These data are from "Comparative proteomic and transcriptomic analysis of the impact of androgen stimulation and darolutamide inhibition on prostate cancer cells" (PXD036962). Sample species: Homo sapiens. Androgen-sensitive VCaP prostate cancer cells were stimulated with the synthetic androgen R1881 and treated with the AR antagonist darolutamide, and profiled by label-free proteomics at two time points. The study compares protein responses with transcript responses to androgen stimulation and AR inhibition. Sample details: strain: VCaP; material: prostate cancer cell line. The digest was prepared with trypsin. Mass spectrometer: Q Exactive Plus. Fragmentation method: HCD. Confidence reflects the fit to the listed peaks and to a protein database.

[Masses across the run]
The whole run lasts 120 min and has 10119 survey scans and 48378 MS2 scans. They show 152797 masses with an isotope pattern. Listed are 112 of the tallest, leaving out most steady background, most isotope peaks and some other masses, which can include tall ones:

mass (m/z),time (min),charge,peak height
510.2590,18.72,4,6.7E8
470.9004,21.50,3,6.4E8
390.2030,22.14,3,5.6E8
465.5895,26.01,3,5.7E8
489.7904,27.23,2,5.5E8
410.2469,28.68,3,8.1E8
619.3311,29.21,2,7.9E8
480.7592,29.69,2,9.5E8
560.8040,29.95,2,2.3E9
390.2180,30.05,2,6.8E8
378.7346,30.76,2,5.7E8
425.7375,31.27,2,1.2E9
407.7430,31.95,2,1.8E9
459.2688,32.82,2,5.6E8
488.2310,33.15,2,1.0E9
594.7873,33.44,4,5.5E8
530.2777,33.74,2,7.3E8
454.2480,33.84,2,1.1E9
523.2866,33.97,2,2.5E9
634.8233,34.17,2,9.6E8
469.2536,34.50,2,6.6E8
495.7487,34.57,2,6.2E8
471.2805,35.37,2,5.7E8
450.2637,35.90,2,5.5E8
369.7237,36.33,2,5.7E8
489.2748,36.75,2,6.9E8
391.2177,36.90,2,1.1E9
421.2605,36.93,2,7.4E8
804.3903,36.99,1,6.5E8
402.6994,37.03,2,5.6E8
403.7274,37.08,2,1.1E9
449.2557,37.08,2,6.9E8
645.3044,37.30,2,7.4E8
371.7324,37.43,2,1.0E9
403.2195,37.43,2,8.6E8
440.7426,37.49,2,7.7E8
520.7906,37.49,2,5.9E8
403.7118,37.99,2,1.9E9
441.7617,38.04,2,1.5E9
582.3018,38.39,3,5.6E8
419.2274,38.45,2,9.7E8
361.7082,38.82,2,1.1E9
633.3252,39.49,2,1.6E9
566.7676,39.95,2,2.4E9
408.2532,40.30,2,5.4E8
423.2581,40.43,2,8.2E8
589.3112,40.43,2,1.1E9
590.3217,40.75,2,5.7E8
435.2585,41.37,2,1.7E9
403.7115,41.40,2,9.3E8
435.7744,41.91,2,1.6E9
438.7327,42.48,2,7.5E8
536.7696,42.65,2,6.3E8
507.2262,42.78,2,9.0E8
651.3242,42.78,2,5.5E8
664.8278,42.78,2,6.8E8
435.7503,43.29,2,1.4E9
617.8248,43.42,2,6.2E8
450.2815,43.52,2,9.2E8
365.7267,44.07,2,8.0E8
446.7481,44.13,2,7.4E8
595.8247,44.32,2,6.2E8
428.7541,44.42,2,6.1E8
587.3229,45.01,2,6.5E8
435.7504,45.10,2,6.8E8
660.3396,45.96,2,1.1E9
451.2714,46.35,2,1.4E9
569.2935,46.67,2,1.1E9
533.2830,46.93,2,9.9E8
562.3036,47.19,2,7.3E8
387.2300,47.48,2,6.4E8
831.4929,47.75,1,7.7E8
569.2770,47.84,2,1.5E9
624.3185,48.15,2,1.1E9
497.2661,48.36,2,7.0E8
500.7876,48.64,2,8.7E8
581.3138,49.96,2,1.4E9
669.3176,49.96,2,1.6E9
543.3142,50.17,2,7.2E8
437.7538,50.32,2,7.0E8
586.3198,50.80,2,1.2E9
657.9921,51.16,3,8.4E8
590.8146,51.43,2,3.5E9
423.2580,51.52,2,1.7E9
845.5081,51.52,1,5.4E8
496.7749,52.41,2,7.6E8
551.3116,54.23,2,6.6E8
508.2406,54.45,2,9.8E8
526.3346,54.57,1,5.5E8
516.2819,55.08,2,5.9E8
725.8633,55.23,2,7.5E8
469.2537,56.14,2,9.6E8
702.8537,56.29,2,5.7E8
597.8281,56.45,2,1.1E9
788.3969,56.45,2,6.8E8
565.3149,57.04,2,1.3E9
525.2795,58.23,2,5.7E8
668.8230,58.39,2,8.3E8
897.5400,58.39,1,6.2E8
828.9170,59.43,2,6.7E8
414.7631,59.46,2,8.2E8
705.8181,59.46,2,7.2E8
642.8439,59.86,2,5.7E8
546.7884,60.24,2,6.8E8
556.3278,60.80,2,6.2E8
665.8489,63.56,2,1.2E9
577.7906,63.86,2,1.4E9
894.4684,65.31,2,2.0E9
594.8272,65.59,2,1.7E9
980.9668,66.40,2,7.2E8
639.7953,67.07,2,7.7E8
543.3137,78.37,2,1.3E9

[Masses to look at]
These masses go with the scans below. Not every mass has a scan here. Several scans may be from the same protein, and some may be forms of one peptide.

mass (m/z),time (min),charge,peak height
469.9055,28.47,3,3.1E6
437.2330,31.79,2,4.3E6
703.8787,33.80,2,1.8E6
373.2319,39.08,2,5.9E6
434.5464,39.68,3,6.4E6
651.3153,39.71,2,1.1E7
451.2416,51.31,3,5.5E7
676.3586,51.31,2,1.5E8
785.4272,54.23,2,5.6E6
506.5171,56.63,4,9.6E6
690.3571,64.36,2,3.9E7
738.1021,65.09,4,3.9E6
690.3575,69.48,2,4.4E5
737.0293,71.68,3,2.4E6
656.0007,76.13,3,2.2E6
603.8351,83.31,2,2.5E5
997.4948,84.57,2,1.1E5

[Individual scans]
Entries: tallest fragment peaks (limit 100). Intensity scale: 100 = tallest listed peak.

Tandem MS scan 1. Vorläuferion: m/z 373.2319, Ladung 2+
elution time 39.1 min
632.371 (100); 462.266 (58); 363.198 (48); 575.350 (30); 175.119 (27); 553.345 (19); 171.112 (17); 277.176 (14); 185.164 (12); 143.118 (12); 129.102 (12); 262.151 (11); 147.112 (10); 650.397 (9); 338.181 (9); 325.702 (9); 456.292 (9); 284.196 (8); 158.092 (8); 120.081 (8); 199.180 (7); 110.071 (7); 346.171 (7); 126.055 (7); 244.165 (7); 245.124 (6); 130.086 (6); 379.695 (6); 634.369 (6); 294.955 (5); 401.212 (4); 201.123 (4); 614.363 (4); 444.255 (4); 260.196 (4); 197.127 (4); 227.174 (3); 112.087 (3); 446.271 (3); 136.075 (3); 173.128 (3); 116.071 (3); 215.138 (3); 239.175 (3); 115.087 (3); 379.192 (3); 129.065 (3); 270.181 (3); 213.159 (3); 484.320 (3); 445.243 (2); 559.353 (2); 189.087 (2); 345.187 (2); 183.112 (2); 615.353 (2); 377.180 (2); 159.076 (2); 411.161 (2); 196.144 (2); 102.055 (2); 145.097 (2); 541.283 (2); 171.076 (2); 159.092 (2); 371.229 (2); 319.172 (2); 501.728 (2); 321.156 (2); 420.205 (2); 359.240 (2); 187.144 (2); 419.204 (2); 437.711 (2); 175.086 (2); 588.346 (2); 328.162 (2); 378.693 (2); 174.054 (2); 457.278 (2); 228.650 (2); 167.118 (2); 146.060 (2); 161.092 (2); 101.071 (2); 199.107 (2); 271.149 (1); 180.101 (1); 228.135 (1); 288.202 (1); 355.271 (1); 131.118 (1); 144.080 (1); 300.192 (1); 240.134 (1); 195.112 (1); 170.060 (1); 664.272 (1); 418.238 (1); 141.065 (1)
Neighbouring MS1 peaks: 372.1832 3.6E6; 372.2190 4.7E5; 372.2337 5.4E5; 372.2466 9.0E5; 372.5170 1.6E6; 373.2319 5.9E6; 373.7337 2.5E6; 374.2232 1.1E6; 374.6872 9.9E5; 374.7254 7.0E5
Interpretation: LGLVTSR [0.99]
Source protein: Protein MON2 homolog (MON2, Q7Z3U7)
Identified fragments: immonium R-NH3 at 112.087, a2 at 143.118, y1-NH3 at 158.092, internal TS-CO at 161.092, internal TS-H2O at 171.076, b2 at 171.112, internal VT-CO at 173.128, y1 at 175.119, internal VT-H2O at 183.112, internal LV-CO at 185.164, internal TS at 189.087, internal VT at 201.123, internal LV at 213.159, y2-NH3 at 245.124, y2 at 262.151, internal GLV at 270.181, b3 at 284.196, y3-H2O at 345.187, y3-NH3 at 346.171, y3 at 363.198, internal GLVT at 371.229, y4-H2O at 444.255, y4-NH3 at 445.243, y4 at 462.266, y5 at 575.350, y6-H2O at 614.363, y6 at 632.371

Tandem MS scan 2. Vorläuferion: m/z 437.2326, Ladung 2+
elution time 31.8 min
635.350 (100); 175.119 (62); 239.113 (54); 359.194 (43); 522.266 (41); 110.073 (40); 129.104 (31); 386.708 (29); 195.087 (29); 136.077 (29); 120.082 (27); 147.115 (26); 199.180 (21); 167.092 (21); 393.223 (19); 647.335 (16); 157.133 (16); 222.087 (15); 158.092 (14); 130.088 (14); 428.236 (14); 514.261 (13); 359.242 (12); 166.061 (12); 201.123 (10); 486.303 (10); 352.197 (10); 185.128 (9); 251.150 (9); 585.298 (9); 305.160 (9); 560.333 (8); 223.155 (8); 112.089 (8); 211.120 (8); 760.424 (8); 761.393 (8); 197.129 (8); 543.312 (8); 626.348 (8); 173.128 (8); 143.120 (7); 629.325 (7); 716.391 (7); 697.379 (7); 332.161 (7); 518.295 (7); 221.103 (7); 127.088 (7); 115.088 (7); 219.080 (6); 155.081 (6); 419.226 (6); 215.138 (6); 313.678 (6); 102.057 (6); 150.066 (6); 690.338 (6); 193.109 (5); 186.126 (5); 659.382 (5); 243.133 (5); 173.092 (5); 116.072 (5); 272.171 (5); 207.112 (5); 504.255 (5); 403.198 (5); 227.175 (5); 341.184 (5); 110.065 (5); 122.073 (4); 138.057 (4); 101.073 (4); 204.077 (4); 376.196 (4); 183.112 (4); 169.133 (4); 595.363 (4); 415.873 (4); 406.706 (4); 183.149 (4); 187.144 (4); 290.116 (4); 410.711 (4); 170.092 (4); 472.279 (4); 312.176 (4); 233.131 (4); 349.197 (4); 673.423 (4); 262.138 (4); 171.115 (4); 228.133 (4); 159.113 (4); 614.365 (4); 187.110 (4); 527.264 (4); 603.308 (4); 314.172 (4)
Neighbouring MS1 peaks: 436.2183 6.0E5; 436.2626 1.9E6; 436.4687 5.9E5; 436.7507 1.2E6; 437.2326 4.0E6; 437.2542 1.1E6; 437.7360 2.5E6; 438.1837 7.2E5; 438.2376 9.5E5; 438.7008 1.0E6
Interpretation: THLEAFR [0.99]
Source protein: Ubiquitin carboxyl-terminal hydrolase 34 (USP34, Q70CQ2)
Identified fragments: immonium H at 110.073, immonium F at 120.082, y1-NH3 at 158.092, y1 at 175.119, a2 at 211.120, b2-H2O at 221.103, b2 at 239.113, y2-NH3 at 305.160, internal LEA at 314.172, b3 at 352.197, y3-NH3 at 376.196, y6++ at 386.708, y3 at 393.223, y4-H2O at 504.255, y4 at 522.266, y5 at 635.350

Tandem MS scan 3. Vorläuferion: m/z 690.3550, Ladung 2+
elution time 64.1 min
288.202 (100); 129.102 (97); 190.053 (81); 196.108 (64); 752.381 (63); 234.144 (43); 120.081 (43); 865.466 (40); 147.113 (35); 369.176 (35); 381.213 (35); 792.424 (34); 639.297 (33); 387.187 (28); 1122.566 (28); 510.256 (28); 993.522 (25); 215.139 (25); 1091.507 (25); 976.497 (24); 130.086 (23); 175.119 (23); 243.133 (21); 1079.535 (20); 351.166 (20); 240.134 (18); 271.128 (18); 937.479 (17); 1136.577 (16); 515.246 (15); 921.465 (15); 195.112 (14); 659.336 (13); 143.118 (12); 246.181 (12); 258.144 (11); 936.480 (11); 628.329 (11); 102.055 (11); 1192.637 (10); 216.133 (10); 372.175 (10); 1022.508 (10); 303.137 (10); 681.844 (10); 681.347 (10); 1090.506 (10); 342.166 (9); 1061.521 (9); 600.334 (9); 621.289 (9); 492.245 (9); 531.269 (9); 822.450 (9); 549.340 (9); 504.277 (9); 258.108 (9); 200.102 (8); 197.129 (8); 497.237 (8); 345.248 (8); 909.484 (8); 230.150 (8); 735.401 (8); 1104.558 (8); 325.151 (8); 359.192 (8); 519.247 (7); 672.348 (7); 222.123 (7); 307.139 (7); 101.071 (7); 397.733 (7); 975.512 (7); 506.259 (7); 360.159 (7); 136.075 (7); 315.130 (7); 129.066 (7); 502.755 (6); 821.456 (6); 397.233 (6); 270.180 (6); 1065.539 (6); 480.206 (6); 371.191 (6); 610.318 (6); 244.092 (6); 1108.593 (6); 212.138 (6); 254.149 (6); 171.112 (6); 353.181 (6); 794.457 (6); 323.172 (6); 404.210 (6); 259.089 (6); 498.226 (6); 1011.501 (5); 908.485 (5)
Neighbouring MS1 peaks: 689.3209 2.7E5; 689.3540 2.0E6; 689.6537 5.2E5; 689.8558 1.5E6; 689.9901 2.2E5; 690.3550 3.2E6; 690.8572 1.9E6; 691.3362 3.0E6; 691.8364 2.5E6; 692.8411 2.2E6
Interpretation: (fo)-TKEQILEEFSK [0.85]
Source protein: Heterogeneous nuclear ribonucleoprotein Q (SYNCRIP, O60506)
Identified fragments: immonium Q at 101.071, a1 at 102.055, immonium F at 120.081, y1-H2O at 129.102, y1-NH3 at 130.086, y1 at 147.113, y2-H2O at 216.133, a2 at 230.150, y2 at 234.144, b2-H2O at 240.134, b2 at 258.144, internal EQI-H2O at 353.181, a3 at 359.192, b3-H2O at 369.176, internal EQI at 371.191, internal LEE at 372.175, y3 at 381.213, b3 at 387.187, y4-H2O at 492.245, b4-H2O at 497.237, y4 at 510.256, b4 at 515.246, internal LEEF at 519.247, a5 at 600.334, b5-H2O at 610.318, y5-H2O at 621.289, b5 at 628.329, y5 at 639.297, parent-H2O++ at 681.347, parent-NH3++ at 681.844, y6 at 752.381, y7 at 865.466, y8-H2O at 975.512, y8-NH3 at 976.497, y8 at 993.522, y9-H2O at 1104.558, y9 at 1122.566

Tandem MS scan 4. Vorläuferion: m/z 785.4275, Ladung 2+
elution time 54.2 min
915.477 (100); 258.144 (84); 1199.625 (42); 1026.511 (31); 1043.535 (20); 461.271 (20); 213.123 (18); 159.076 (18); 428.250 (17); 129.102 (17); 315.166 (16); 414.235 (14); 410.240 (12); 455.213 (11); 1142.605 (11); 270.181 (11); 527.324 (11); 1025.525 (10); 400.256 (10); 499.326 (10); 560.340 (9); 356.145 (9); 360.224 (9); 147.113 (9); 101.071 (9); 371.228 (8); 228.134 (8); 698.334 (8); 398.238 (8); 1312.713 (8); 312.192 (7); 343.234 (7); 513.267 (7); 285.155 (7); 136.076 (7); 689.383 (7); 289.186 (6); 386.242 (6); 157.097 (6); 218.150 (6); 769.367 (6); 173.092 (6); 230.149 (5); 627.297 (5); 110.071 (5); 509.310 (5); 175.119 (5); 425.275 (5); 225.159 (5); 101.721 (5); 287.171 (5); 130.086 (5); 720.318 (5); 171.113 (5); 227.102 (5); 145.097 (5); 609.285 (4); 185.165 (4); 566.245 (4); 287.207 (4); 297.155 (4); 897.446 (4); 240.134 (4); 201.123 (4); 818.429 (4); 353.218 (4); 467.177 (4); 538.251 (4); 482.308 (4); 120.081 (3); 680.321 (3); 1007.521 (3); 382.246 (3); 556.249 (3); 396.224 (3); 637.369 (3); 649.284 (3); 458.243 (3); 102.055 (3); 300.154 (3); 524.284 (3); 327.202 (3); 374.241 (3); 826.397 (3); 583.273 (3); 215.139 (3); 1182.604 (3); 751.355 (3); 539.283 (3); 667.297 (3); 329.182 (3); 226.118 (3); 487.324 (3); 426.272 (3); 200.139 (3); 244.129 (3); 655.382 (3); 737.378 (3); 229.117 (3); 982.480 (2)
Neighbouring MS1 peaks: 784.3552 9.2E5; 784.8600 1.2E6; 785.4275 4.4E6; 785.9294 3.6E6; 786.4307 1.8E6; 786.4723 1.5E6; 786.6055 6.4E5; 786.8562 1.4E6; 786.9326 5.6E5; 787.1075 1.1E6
Interpretation: TGVIGVQPEEVTAAAK [0.99]
Source protein: Deubiquitinating protein VCPIP1 (VCPIP1, Q96JH7)
Identified fragments: immonium Q at 101.071, immonium E at 102.055, y1-H2O at 129.102, y1-NH3 at 130.086, internal TA-CO at 145.097, y1 at 147.113, internal GV at 157.097, b2 at 159.076, internal IG at 171.113, internal TA at 173.092, y2-H2O at 200.139, y2-NH3 at 201.123, y2 at 218.150, internal QP at 226.118, internal PE at 227.102, internal VQ at 228.134, internal EV at 229.117, a3 at 230.149, b3-H2O at 240.134, internal TAA at 244.129, b3 at 258.144, internal GVI at 270.181, internal GVQ at 285.155, y3 at 289.186, internal TAAA at 315.166, internal GVIG at 327.202, a4 at 343.234, b4-H2O at 353.218, internal PEE at 356.145, y4 at 360.224, b4 at 371.228, internal IGVQ at 398.238, a5 at 400.256, b5-H2O at 410.240, b5 at 428.250, internal PEEV at 455.213, y9++ at 458.243, y5 at 461.271, a6 at 499.326, b6-H2O at 509.310, y10-H2O++ at 513.267, b6 at 527.324, y6 at 560.340, internal PEEVTA at 627.297, b7-H2O at 637.369, b7 at 655.382, y7 at 689.383, y8 at 818.429, y9 at 915.477, y10-H2O at 1025.525, y10-NH3 at 1026.511, y10 at 1043.535, y11 at 1142.605, y12-NH3 at 1182.604, y12 at 1199.625, y13 at 1312.713

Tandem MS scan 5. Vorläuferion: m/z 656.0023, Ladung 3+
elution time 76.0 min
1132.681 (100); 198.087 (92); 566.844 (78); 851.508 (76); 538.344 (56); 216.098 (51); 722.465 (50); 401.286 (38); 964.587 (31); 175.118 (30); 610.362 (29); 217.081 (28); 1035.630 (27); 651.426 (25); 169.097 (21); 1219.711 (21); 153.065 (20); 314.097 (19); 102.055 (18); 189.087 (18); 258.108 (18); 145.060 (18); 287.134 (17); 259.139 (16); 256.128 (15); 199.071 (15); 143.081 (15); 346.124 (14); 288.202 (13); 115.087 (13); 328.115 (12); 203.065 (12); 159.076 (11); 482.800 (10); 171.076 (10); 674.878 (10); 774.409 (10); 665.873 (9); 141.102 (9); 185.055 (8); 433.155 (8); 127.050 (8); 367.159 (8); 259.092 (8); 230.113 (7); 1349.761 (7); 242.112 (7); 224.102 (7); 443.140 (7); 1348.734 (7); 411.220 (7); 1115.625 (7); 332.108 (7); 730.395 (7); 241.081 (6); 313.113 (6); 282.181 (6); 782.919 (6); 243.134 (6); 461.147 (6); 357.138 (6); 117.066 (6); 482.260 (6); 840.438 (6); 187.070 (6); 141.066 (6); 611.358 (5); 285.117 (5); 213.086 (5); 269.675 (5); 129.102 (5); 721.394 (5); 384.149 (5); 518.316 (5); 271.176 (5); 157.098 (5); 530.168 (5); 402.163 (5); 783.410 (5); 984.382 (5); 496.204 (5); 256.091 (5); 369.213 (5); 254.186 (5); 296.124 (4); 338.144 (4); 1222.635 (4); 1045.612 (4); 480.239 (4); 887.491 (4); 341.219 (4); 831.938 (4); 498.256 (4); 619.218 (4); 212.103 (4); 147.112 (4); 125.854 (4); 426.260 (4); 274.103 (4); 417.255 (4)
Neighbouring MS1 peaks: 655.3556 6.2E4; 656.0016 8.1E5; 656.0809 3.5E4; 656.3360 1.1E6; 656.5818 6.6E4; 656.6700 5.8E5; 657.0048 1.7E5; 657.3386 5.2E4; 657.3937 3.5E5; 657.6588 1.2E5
Interpretation: GSAADSEESPAIEAIHLLR [0.99]
Source protein: Delta-aminolevulinic acid dehydratase (ALAD, P13716)
Identified fragments: immonium E at 102.055, internal AA-CO at 115.087, a2 at 117.066, b2-H2O at 127.050, internal SA-H2O at 141.066, internal PA-CO at 141.102, internal AA at 143.081, b2 at 145.060, internal SA at 159.076, internal PA at 169.097, y1 at 175.118, internal DS-H2O at 185.055, internal AD at 187.070, internal SE-CO at 189.087, b3-H2O at 198.087, internal SE-H2O at 199.071, internal DS at 203.065, internal SAA-H2O at 212.103, b3 at 216.098, internal SE at 217.081, internal SAA at 230.113, internal EE-H2O at 241.081, internal IE at 243.134, internal ADS-H2O at 256.091, internal SPA at 256.128, internal AAD at 258.108, internal EE at 259.092, a4 at 259.139, y4++ at 269.675, y2-NH3 at 271.176, internal ADS at 274.103, internal PAI at 282.181, b4 at 287.134, y2 at 288.202, internal DSE-H2O at 314.097, internal SEE-H2O at 328.115, internal DSE at 332.108, internal SEE at 346.124, internal SPAI at 369.213, b5-H2O at 384.149, y3 at 401.286, b5 at 402.163, internal PAIE at 411.220, y7-H2O++ at 417.255, y7++ at 426.260, internal SEES at 433.155, internal DSEE at 461.147, internal PAIEA at 482.260, y8++ at 482.800, y9++ at 518.316, y4 at 538.344, y10++ at 566.844, y11++ at 610.362, y5 at 651.426, y12-H2O++ at 665.873, y12++ at 674.878, y6 at 722.465, y13-H2O++ at 730.395, y14-NH3++ at 774.409, y14++ at 782.919, y15++ at 840.438, y7 at 851.508, y8 at 964.587, b11-H2O at 984.382, y9 at 1035.630, y10 at 1132.681, y11 at 1219.711

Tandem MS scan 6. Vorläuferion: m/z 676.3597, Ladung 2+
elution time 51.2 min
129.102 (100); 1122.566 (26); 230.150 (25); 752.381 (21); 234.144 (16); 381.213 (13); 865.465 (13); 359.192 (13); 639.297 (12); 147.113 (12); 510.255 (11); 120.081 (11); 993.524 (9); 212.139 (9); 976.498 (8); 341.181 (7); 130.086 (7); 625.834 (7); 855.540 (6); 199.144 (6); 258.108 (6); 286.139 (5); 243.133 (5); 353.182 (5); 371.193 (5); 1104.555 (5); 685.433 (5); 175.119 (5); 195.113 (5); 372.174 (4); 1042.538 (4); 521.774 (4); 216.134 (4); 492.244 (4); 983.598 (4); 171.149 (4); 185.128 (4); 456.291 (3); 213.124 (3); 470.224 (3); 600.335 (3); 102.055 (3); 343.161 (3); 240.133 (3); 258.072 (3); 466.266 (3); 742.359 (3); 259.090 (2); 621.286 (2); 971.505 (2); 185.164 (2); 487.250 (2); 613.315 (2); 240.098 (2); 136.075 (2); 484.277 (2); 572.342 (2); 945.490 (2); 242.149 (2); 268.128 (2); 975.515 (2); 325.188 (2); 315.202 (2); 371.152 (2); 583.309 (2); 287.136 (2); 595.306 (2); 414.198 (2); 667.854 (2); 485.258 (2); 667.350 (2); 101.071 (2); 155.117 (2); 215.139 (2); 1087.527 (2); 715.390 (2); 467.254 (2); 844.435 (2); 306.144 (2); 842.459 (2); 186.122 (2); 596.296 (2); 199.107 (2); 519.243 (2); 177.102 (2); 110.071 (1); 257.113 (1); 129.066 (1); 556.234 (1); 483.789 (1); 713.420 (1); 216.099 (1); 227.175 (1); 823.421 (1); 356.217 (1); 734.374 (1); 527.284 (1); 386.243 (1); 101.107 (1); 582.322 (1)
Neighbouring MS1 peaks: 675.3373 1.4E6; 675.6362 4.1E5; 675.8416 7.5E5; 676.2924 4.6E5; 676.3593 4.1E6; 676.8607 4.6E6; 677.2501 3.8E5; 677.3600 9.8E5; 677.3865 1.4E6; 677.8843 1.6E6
Compared with scan 3, this peptide measures about 27.99 Da lighter. Shared peaks include that scan's y2, y3, y4, y5, y6, y7, y8 and y9. Shifted by that mass: that scan's b2 to 230.150, b3 to 359.192, b4 to 487.250, b5 to 600.335.
Interpretation: TKEQILEEFSK [0.99]
Source protein: Heterogeneous nuclear ribonucleoprotein Q (SYNCRIP, O60506)
Identified fragments: immonium Q at 101.071, immonium K at 101.107, immonium E at 102.055, immonium F at 120.081, y1-H2O at 129.102, y1-NH3 at 130.086, y1 at 147.113, b2-H2O at 212.139, b2-NH3 at 213.124, internal LE-CO at 215.139, y2-H2O at 216.134, internal IL at 227.175, b2 at 230.150, y2 at 234.144, internal EQ-H2O at 240.098, internal QI at 242.149, internal LE at 243.133, internal EQ at 258.108, internal EE at 259.090, b3-H2O at 341.181, internal EQI-H2O at 353.182, internal ILE at 356.217, b3 at 359.192, internal EQI at 371.193, internal LEE at 372.174, y3 at 381.213, b4-NH3 at 470.224, internal EQIL at 484.277, internal ILEE at 485.258, b4 at 487.250, y4-H2O at 492.244, y4 at 510.255, internal LEEF at 519.243, a5 at 572.342, b5-H2O at 582.322, b5-NH3 at 583.309, b5 at 600.335, y5-H2O at 621.286, y10++ at 625.834, y5 at 639.297, parent-H2O++ at 667.350, parent-H2O++ isotope at 667.854, b6 at 713.420, y6-H2O at 734.374, y6 at 752.381, b7 at 842.459, y7 at 865.465, b8 at 971.505, y8-H2O at 975.515, y8-NH3 at 976.498, y8 at 993.524, y9-H2O at 1104.555, y9 at 1122.566

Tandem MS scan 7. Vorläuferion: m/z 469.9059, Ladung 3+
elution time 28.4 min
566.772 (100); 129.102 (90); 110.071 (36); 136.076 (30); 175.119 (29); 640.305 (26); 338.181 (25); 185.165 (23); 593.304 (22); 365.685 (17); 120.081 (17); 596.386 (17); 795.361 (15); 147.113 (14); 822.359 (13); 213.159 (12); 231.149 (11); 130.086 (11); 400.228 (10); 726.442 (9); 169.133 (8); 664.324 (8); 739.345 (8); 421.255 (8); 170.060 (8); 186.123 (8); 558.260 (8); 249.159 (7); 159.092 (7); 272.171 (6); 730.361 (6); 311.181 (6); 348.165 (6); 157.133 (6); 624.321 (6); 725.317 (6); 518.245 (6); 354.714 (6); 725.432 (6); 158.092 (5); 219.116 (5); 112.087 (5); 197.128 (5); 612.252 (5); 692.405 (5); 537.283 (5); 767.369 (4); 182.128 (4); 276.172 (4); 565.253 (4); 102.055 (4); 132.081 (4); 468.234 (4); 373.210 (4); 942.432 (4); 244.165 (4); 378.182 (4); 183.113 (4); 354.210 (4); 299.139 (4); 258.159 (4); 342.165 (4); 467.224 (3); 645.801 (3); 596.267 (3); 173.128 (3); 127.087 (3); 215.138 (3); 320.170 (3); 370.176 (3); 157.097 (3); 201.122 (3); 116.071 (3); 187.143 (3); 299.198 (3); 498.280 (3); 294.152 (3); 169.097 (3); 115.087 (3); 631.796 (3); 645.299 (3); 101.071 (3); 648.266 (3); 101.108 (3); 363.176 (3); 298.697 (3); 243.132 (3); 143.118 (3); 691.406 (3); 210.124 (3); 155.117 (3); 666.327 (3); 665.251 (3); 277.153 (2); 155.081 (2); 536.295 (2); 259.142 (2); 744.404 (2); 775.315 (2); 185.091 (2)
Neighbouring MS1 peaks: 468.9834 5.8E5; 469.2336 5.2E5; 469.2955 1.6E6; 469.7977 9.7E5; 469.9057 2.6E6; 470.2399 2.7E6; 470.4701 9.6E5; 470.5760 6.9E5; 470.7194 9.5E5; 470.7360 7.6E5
Interpretation: KFPGRPEEEYR [0.99]
Source protein: ATP-binding cassette sub-family F member 3 (ABCF3, Q9NUQ8)
Identified fragments: a1 at 101.108, immonium E at 102.055, immonium R-NH3 at 112.087, immonium F at 120.081, immonium Y at 136.076, y1-NH3 at 158.092, y1 at 175.119, b2-H2O at 258.159, b2-NH3 at 259.142, b2 at 276.172, internal PGR at 311.181, y2-H2O at 320.170, y2 at 338.181, y9+++ at 378.182, y3 at 467.224, y8++ at 518.245, y9-NH3++ at 558.260, y9++ at 566.772, y4 at 596.267, y10-NH3++ at 631.796, y10++ at 640.305, y6 at 822.359

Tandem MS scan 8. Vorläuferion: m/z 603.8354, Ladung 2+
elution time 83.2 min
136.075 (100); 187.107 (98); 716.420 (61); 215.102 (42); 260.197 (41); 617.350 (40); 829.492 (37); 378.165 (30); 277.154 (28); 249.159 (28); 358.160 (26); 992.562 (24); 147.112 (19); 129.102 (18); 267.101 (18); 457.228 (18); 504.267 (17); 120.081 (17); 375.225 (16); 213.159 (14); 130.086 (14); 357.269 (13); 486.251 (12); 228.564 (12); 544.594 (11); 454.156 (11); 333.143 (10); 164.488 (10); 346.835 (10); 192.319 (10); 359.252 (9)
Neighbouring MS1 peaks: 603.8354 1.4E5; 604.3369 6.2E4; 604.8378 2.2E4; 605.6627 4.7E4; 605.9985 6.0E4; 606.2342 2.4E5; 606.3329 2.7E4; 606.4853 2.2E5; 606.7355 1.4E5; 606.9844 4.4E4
Interpretation: DVYLVIEDLK [0.99]
Source protein: HAUS augmin-like complex subunit 1 (HAUS1, Q96CS2)
Identified fragments: y1-H2O at 129.102, y1-NH3 at 130.086, immonium Y at 136.075, y1 at 147.112, a2 at 187.107, internal LV at 213.159, b2 at 215.102, internal YL-CO at 249.159, y2 at 260.197, internal YL at 277.154, internal IED at 358.160, y3 at 375.225, b3 at 378.165, internal VIED at 457.228, y4-H2O at 486.251, y4 at 504.267, y5 at 617.350, y6 at 716.420, y7 at 829.492, y8 at 992.562

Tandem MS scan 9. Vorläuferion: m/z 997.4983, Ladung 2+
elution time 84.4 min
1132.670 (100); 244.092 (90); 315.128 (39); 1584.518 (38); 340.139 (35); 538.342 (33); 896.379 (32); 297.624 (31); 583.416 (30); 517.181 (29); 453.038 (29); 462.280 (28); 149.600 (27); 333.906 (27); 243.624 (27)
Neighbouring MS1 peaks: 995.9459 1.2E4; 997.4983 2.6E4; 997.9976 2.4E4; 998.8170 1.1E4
Interpretation: (fo)-GSAADSEESPAIEAIHLLR [0.40]
Source protein: Delta-aminolevulinic acid dehydratase (ALAD, P13716), if the peptide is right
Identified fragments: b3 at 244.092, b4 at 315.128, b6 at 517.181, y4 at 538.342, y10 at 1132.670

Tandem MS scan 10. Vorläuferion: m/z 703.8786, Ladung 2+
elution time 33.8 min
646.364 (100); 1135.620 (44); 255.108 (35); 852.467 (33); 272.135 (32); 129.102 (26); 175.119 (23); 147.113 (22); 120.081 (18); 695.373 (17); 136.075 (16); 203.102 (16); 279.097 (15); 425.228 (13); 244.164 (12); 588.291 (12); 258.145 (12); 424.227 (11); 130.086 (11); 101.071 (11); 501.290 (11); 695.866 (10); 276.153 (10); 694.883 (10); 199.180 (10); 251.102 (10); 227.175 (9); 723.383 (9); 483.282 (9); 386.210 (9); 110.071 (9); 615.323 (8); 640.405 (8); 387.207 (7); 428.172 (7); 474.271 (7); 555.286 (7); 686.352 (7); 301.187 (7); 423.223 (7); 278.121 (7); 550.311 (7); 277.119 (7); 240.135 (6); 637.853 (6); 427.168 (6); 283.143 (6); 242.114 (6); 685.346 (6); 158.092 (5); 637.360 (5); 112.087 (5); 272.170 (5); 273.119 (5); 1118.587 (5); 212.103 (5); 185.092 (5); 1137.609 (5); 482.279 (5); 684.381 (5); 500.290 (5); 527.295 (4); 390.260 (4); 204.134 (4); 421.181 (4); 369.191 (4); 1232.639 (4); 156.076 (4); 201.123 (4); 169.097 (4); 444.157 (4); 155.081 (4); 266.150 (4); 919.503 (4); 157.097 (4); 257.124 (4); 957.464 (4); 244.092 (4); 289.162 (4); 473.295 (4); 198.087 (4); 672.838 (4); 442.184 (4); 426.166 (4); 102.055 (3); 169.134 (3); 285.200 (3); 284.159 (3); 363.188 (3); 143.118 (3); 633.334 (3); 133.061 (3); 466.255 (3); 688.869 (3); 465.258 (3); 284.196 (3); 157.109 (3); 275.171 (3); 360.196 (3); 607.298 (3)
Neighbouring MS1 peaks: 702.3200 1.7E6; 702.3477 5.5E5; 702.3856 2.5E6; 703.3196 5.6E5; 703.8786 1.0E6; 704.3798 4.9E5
Interpretation: DRPSVPAPVQAGGR [0.99]
Source protein: Centrosomal protein of 170 kDa protein B (CEP170B, Q9Y4F5)
Identified fragments: immonium Q at 101.071, immonium R-NH3 at 112.087, y1-H2O at 157.109, y1-NH3 at 158.092, y1 at 175.119, b2-NH3 at 255.108, internal QAG at 257.124, internal PAP at 266.150, b2 at 272.135, internal PSV at 284.159, y3 at 289.162, y4 at 360.196, b3 at 369.191, a5 at 527.295, b5 at 555.286, y13-H2O++ at 637.360, y13-NH3++ at 637.853, y13++ at 646.364, y7 at 684.381, parent-H2O++ at 694.883, parent-NH3++ at 695.373, b7 at 723.383, y9 at 852.467, b9 at 919.503, b11 at 1118.587, y12 at 1135.620, b13 at 1232.639

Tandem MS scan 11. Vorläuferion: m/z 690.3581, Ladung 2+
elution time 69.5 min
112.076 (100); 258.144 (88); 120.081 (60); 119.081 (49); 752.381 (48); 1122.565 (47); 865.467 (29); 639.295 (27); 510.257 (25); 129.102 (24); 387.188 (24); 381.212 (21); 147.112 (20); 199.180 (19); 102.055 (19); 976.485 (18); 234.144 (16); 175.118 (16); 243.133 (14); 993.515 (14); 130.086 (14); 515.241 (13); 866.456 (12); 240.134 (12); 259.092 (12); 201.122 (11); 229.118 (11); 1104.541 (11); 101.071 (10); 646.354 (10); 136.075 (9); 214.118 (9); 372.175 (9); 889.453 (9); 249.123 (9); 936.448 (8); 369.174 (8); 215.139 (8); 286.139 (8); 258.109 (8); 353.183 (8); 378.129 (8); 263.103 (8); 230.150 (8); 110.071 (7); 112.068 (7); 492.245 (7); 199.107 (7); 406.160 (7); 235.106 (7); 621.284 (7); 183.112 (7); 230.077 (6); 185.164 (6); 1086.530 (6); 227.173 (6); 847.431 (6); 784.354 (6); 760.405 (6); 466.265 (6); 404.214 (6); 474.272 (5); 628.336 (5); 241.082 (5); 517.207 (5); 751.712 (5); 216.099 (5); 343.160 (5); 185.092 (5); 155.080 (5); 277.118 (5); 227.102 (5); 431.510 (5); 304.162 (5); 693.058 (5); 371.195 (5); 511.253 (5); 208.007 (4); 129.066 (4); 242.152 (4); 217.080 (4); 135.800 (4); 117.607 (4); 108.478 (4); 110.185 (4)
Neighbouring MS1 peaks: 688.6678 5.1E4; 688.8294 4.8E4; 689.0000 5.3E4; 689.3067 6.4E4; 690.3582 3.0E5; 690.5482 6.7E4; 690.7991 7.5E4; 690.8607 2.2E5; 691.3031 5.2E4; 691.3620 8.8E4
Interpretation: TK(fo)EQILEEFSK [0.45]; (fo)-TKEQILEEFSK [0.45]
Same sequence; the site is what is uncertain.
Source protein: Heterogeneous nuclear ribonucleoprotein Q (SYNCRIP, O60506)
Identified fragments (top candidate): immonium Q at 101.071, immonium E at 102.055, immonium F at 120.081, y1-H2O at 129.102, y1-NH3 at 130.086, y1 at 147.112, internal IL-CO at 199.180, internal LE-CO at 215.139, internal IL at 227.173, a2 at 230.150, y2 at 234.144, internal FS at 235.106, b2-H2O at 240.134, internal EE-H2O at 241.082, internal LE at 243.133, internal EF-CO at 249.123, internal EQ at 258.109, b2 at 258.144, internal EE at 259.092, internal EF at 277.118, internal K(fo)E at 286.139, b3-H2O at 369.174, internal LEE at 372.175, y3 at 381.212, b3 at 387.188, internal EEF at 406.160, y4-H2O at 492.245, y4 at 510.257, b4 at 515.241, y5-H2O at 621.284, b5 at 628.336, y5 at 639.295, y6 at 752.381, y7 at 865.467, y8-NH3 at 976.485, y8 at 993.515, y9-H2O at 1104.541, y9 at 1122.565

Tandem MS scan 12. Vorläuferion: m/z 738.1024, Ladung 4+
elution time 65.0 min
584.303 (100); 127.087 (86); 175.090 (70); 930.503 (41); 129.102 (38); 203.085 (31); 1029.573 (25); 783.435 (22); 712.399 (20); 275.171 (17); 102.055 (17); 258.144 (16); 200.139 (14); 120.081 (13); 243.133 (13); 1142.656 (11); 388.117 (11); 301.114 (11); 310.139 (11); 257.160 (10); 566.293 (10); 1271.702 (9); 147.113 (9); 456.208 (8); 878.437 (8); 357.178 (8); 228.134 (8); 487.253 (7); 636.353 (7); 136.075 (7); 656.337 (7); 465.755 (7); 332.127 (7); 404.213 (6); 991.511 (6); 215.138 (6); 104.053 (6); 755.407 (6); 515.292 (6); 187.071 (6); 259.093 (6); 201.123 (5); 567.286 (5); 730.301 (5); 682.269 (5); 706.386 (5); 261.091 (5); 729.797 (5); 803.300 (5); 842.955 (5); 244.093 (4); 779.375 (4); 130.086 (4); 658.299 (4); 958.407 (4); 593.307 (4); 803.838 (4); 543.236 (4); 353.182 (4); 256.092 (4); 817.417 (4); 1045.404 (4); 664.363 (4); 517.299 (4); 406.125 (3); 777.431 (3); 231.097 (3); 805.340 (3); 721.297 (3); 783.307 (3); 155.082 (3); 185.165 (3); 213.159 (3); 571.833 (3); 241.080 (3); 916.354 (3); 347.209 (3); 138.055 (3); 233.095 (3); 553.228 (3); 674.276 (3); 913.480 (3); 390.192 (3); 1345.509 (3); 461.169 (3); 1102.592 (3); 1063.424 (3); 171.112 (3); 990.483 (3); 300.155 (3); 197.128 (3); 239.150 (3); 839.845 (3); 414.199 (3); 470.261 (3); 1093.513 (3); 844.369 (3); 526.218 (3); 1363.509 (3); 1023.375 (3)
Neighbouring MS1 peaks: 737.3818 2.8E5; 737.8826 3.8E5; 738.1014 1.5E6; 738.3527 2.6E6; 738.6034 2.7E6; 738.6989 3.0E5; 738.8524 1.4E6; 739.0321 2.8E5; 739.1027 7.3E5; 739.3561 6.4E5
Interpretation: AMEEM(ox)N(deam)GKDLEGENIEIVFAKPPDQK [0.95]
Source protein: Heterogeneous nuclear ribonucleoprotein Q (SYNCRIP, O60506)
Identified fragments: immonium E at 102.055, immonium M at 104.053, immonium F at 120.081, y1-H2O at 129.102, y1-NH3 at 130.086, y1 at 147.113, a2 at 175.090, internal IV-CO at 185.165, internal EG at 187.071, internal AK at 200.139, b2 at 203.085, internal IV at 213.159, internal LE-CO at 215.138, internal NI at 228.134, internal EE-CO at 231.097, internal ME-CO at 233.095, internal EE-H2O at 241.080, internal LE at 243.133, internal EN at 244.093, y2-H2O at 257.160, y2-NH3 at 258.144, internal EE at 259.093, internal ME at 261.091, y2 at 275.171, internal LEG at 300.155, internal GEN at 301.114, internal PPD at 310.139, b3 at 332.127, internal FAK at 347.209, internal ENI at 357.178, internal EEM(ox)-H2O at 388.117, internal EEM(ox) at 406.125, internal GENI at 414.199, b4 at 461.169, y8++ at 465.755, internal NIEI at 470.261, y4 at 487.253, y9++ at 515.292, y5-H2O at 566.293, y10++ at 571.833, y5 at 584.303, y11++ at 636.353, y6 at 712.399, b14++ at 783.307, y7 at 783.435, b15++ at 839.845, y15++ at 842.955, y8-NH3 at 913.480, y8 at 930.503, b9 at 1023.375, y9 at 1029.573, y10 at 1142.656, y11 at 1271.702

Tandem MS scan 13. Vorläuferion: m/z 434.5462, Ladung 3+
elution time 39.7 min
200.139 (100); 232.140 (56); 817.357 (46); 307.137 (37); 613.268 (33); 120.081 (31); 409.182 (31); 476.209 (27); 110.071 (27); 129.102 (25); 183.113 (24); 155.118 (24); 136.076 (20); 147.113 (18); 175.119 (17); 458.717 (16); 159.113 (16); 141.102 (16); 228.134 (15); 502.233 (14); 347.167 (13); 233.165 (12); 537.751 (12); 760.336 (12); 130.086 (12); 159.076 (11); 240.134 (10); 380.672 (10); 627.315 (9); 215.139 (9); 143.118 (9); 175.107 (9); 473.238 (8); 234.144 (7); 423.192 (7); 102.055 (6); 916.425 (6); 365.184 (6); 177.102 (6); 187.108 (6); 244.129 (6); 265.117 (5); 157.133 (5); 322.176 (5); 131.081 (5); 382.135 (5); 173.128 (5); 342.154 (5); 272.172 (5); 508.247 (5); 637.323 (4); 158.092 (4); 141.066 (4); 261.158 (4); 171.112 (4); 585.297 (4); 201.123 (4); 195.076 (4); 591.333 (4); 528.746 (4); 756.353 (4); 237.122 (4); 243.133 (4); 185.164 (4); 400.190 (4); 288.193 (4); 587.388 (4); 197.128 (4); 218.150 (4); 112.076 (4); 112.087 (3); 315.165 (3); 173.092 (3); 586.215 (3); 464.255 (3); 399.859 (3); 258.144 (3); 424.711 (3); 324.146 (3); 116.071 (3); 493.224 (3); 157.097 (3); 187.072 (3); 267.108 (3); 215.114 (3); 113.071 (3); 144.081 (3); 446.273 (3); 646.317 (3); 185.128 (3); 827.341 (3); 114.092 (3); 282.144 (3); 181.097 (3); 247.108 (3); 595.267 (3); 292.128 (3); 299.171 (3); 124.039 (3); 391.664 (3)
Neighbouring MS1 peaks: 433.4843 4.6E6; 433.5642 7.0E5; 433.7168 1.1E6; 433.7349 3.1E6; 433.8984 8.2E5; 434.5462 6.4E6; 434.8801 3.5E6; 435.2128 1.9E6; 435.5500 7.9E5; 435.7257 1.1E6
Interpretation: NIASVGFHEDGR [0.99]
Source protein: Target of rapamycin complex subunit LST8 (MLST8, Q9BVC4)
Identified fragments: immonium E at 102.055, immonium H at 110.071, immonium R-NH3 at 112.087, immonium F at 120.081, internal VG-CO at 129.102, internal AS-CO at 131.081, internal AS-H2O at 141.066, internal VG at 157.097, internal IA-CO at 157.133, y1-NH3 at 158.092, internal AS at 159.076, internal SV-CO at 159.113, y1 at 175.119, internal IA at 185.128, internal SV at 187.108, a2 at 200.139, y2-NH3 at 215.114, b2 at 228.134, y2 at 232.140, internal ASV-H2O at 240.134, internal SVG at 244.129, internal ASV at 258.144, internal HE at 267.108, b3-NH3 at 282.144, b3 at 299.171, y5++ at 307.137, internal ASVG at 315.165, internal GFH at 342.154, y3 at 347.167, y6++ at 380.672, internal HED at 382.135, y7++ at 409.182, y8++ at 458.717, y4 at 476.209, y9-H2O++ at 493.224, y9++ at 502.233, y10-H2O++ at 528.746, y10++ at 537.751, y5 at 613.268, y6 at 760.336, y7 at 817.357, y8 at 916.425

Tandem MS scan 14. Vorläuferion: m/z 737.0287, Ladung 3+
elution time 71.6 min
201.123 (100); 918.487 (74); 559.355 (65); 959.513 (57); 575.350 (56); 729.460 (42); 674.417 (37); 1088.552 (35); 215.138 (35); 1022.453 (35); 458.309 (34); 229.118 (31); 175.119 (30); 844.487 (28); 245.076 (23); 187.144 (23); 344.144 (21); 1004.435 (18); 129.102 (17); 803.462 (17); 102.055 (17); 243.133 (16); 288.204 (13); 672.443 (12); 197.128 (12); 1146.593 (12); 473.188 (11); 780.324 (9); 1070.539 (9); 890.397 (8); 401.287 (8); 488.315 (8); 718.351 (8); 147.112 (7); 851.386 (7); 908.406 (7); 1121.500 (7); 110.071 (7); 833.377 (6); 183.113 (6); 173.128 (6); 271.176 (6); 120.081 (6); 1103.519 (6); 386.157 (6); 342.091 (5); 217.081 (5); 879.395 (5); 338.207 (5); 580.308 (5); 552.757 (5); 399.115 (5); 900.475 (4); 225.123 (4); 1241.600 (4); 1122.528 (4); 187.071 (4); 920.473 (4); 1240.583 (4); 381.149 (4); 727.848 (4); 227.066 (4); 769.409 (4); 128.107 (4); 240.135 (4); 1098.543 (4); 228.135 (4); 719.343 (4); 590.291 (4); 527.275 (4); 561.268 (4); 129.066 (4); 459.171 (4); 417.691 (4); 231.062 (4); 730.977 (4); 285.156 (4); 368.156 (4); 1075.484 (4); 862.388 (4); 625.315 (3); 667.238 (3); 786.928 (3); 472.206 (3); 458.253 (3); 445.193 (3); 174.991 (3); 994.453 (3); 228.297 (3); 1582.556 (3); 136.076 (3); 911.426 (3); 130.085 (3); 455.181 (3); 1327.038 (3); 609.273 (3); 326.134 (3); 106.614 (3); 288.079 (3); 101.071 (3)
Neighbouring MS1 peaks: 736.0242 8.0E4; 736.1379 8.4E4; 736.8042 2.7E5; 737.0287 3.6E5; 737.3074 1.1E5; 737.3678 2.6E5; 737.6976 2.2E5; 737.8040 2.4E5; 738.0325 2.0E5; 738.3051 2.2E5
Interpretation: EILDHQDGNVEDDGLTGLLR [0.99]
Source protein: Ubiquitin carboxyl-terminal hydrolase 34 (USP34, Q70CQ2)
Identified fragments: immonium Q at 101.071, a1 at 102.055, immonium H at 110.071, y1 at 175.119, internal LD-CO at 201.123, a2 at 215.138, internal ED-CO at 217.081, b2-H2O at 225.123, internal ED-H2O at 227.066, internal LD at 229.118, internal DD at 231.062, b2 at 243.133, internal ED at 245.076, y2-NH3 at 271.176, internal DDG at 288.079, y2 at 288.204, internal VED-H2O at 326.134, b3-H2O at 338.207, internal VED at 344.144, internal DHQ at 381.149, y3 at 401.287, y4 at 458.309, internal VEDD at 459.171, b10-NH3++ at 552.757, y5 at 559.355, b10++ at 561.268, b5-H2O at 590.291, y6 at 672.443, b6-H2O at 718.351, b6-NH3 at 719.343, y7 at 729.460, b7-H2O at 833.377, y8 at 844.487, b7 at 851.386, b8-H2O at 890.397, b8 at 908.406, y9 at 959.513, a9 at 994.453, b9-H2O at 1004.435, b9 at 1022.453, y10-H2O at 1070.539, y10 at 1088.552, b10-H2O at 1103.519

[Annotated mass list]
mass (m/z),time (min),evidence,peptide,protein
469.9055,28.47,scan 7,KFPGRPEEEYR,ABCF3
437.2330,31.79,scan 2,THLEAFR,USP34
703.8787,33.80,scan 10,DRPSVPAPVQAGGR,CEP170B
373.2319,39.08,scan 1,LGLVTSR,MON2
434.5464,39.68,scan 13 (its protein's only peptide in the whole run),NIASVGFHEDGR,MLST8 (rests on one peptide)
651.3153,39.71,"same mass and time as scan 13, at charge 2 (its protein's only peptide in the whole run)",NIASVGFHEDGR,MLST8 (rests on one peptide)
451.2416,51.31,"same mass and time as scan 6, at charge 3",TKEQILEEFSK,SYNCRIP
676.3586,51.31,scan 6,TKEQILEEFSK,SYNCRIP
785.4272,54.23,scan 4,TGVIGVQPEEVTAAAK,VCPIP1
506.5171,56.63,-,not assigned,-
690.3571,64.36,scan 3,(fo)-TKEQILEEFSK,SYNCRIP
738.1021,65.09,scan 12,AMEEM(ox)N(deam)GKDLEGENIEIVFAKPPDQK,SYNCRIP
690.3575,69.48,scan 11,TK(fo)EQILEEFSK (site uncertain),SYNCRIP
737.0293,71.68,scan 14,EILDHQDGNVEDDGLTGLLR,USP34
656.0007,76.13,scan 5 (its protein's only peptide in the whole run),GSAADSEESPAIEAIHLLR,ALAD (rests on one peptide)
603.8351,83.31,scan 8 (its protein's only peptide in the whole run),DVYLVIEDLK,HAUS1 (rests on one peptide)
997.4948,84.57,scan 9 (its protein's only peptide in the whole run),(fo)-GSAADSEESPAIEAIHLLR (only a guess),"ALAD, if the peptide is right (rests on one peptide)"

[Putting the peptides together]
- Scans 2 and 14: 2 peptides of Ubiquitin carboxyl-terminal hydrolase 34 (USP34, Q70CQ2). These scans cover residues 1173-1179 and 1773-1792 of its 3546 residues.
- Scans 3, 6, 11 and 12: 2 peptides of Heterogeneous nuclear ribonucleoprotein Q (SYNCRIP, O60506). These scans cover residues 255-265 and 387-412 of its 623 residues.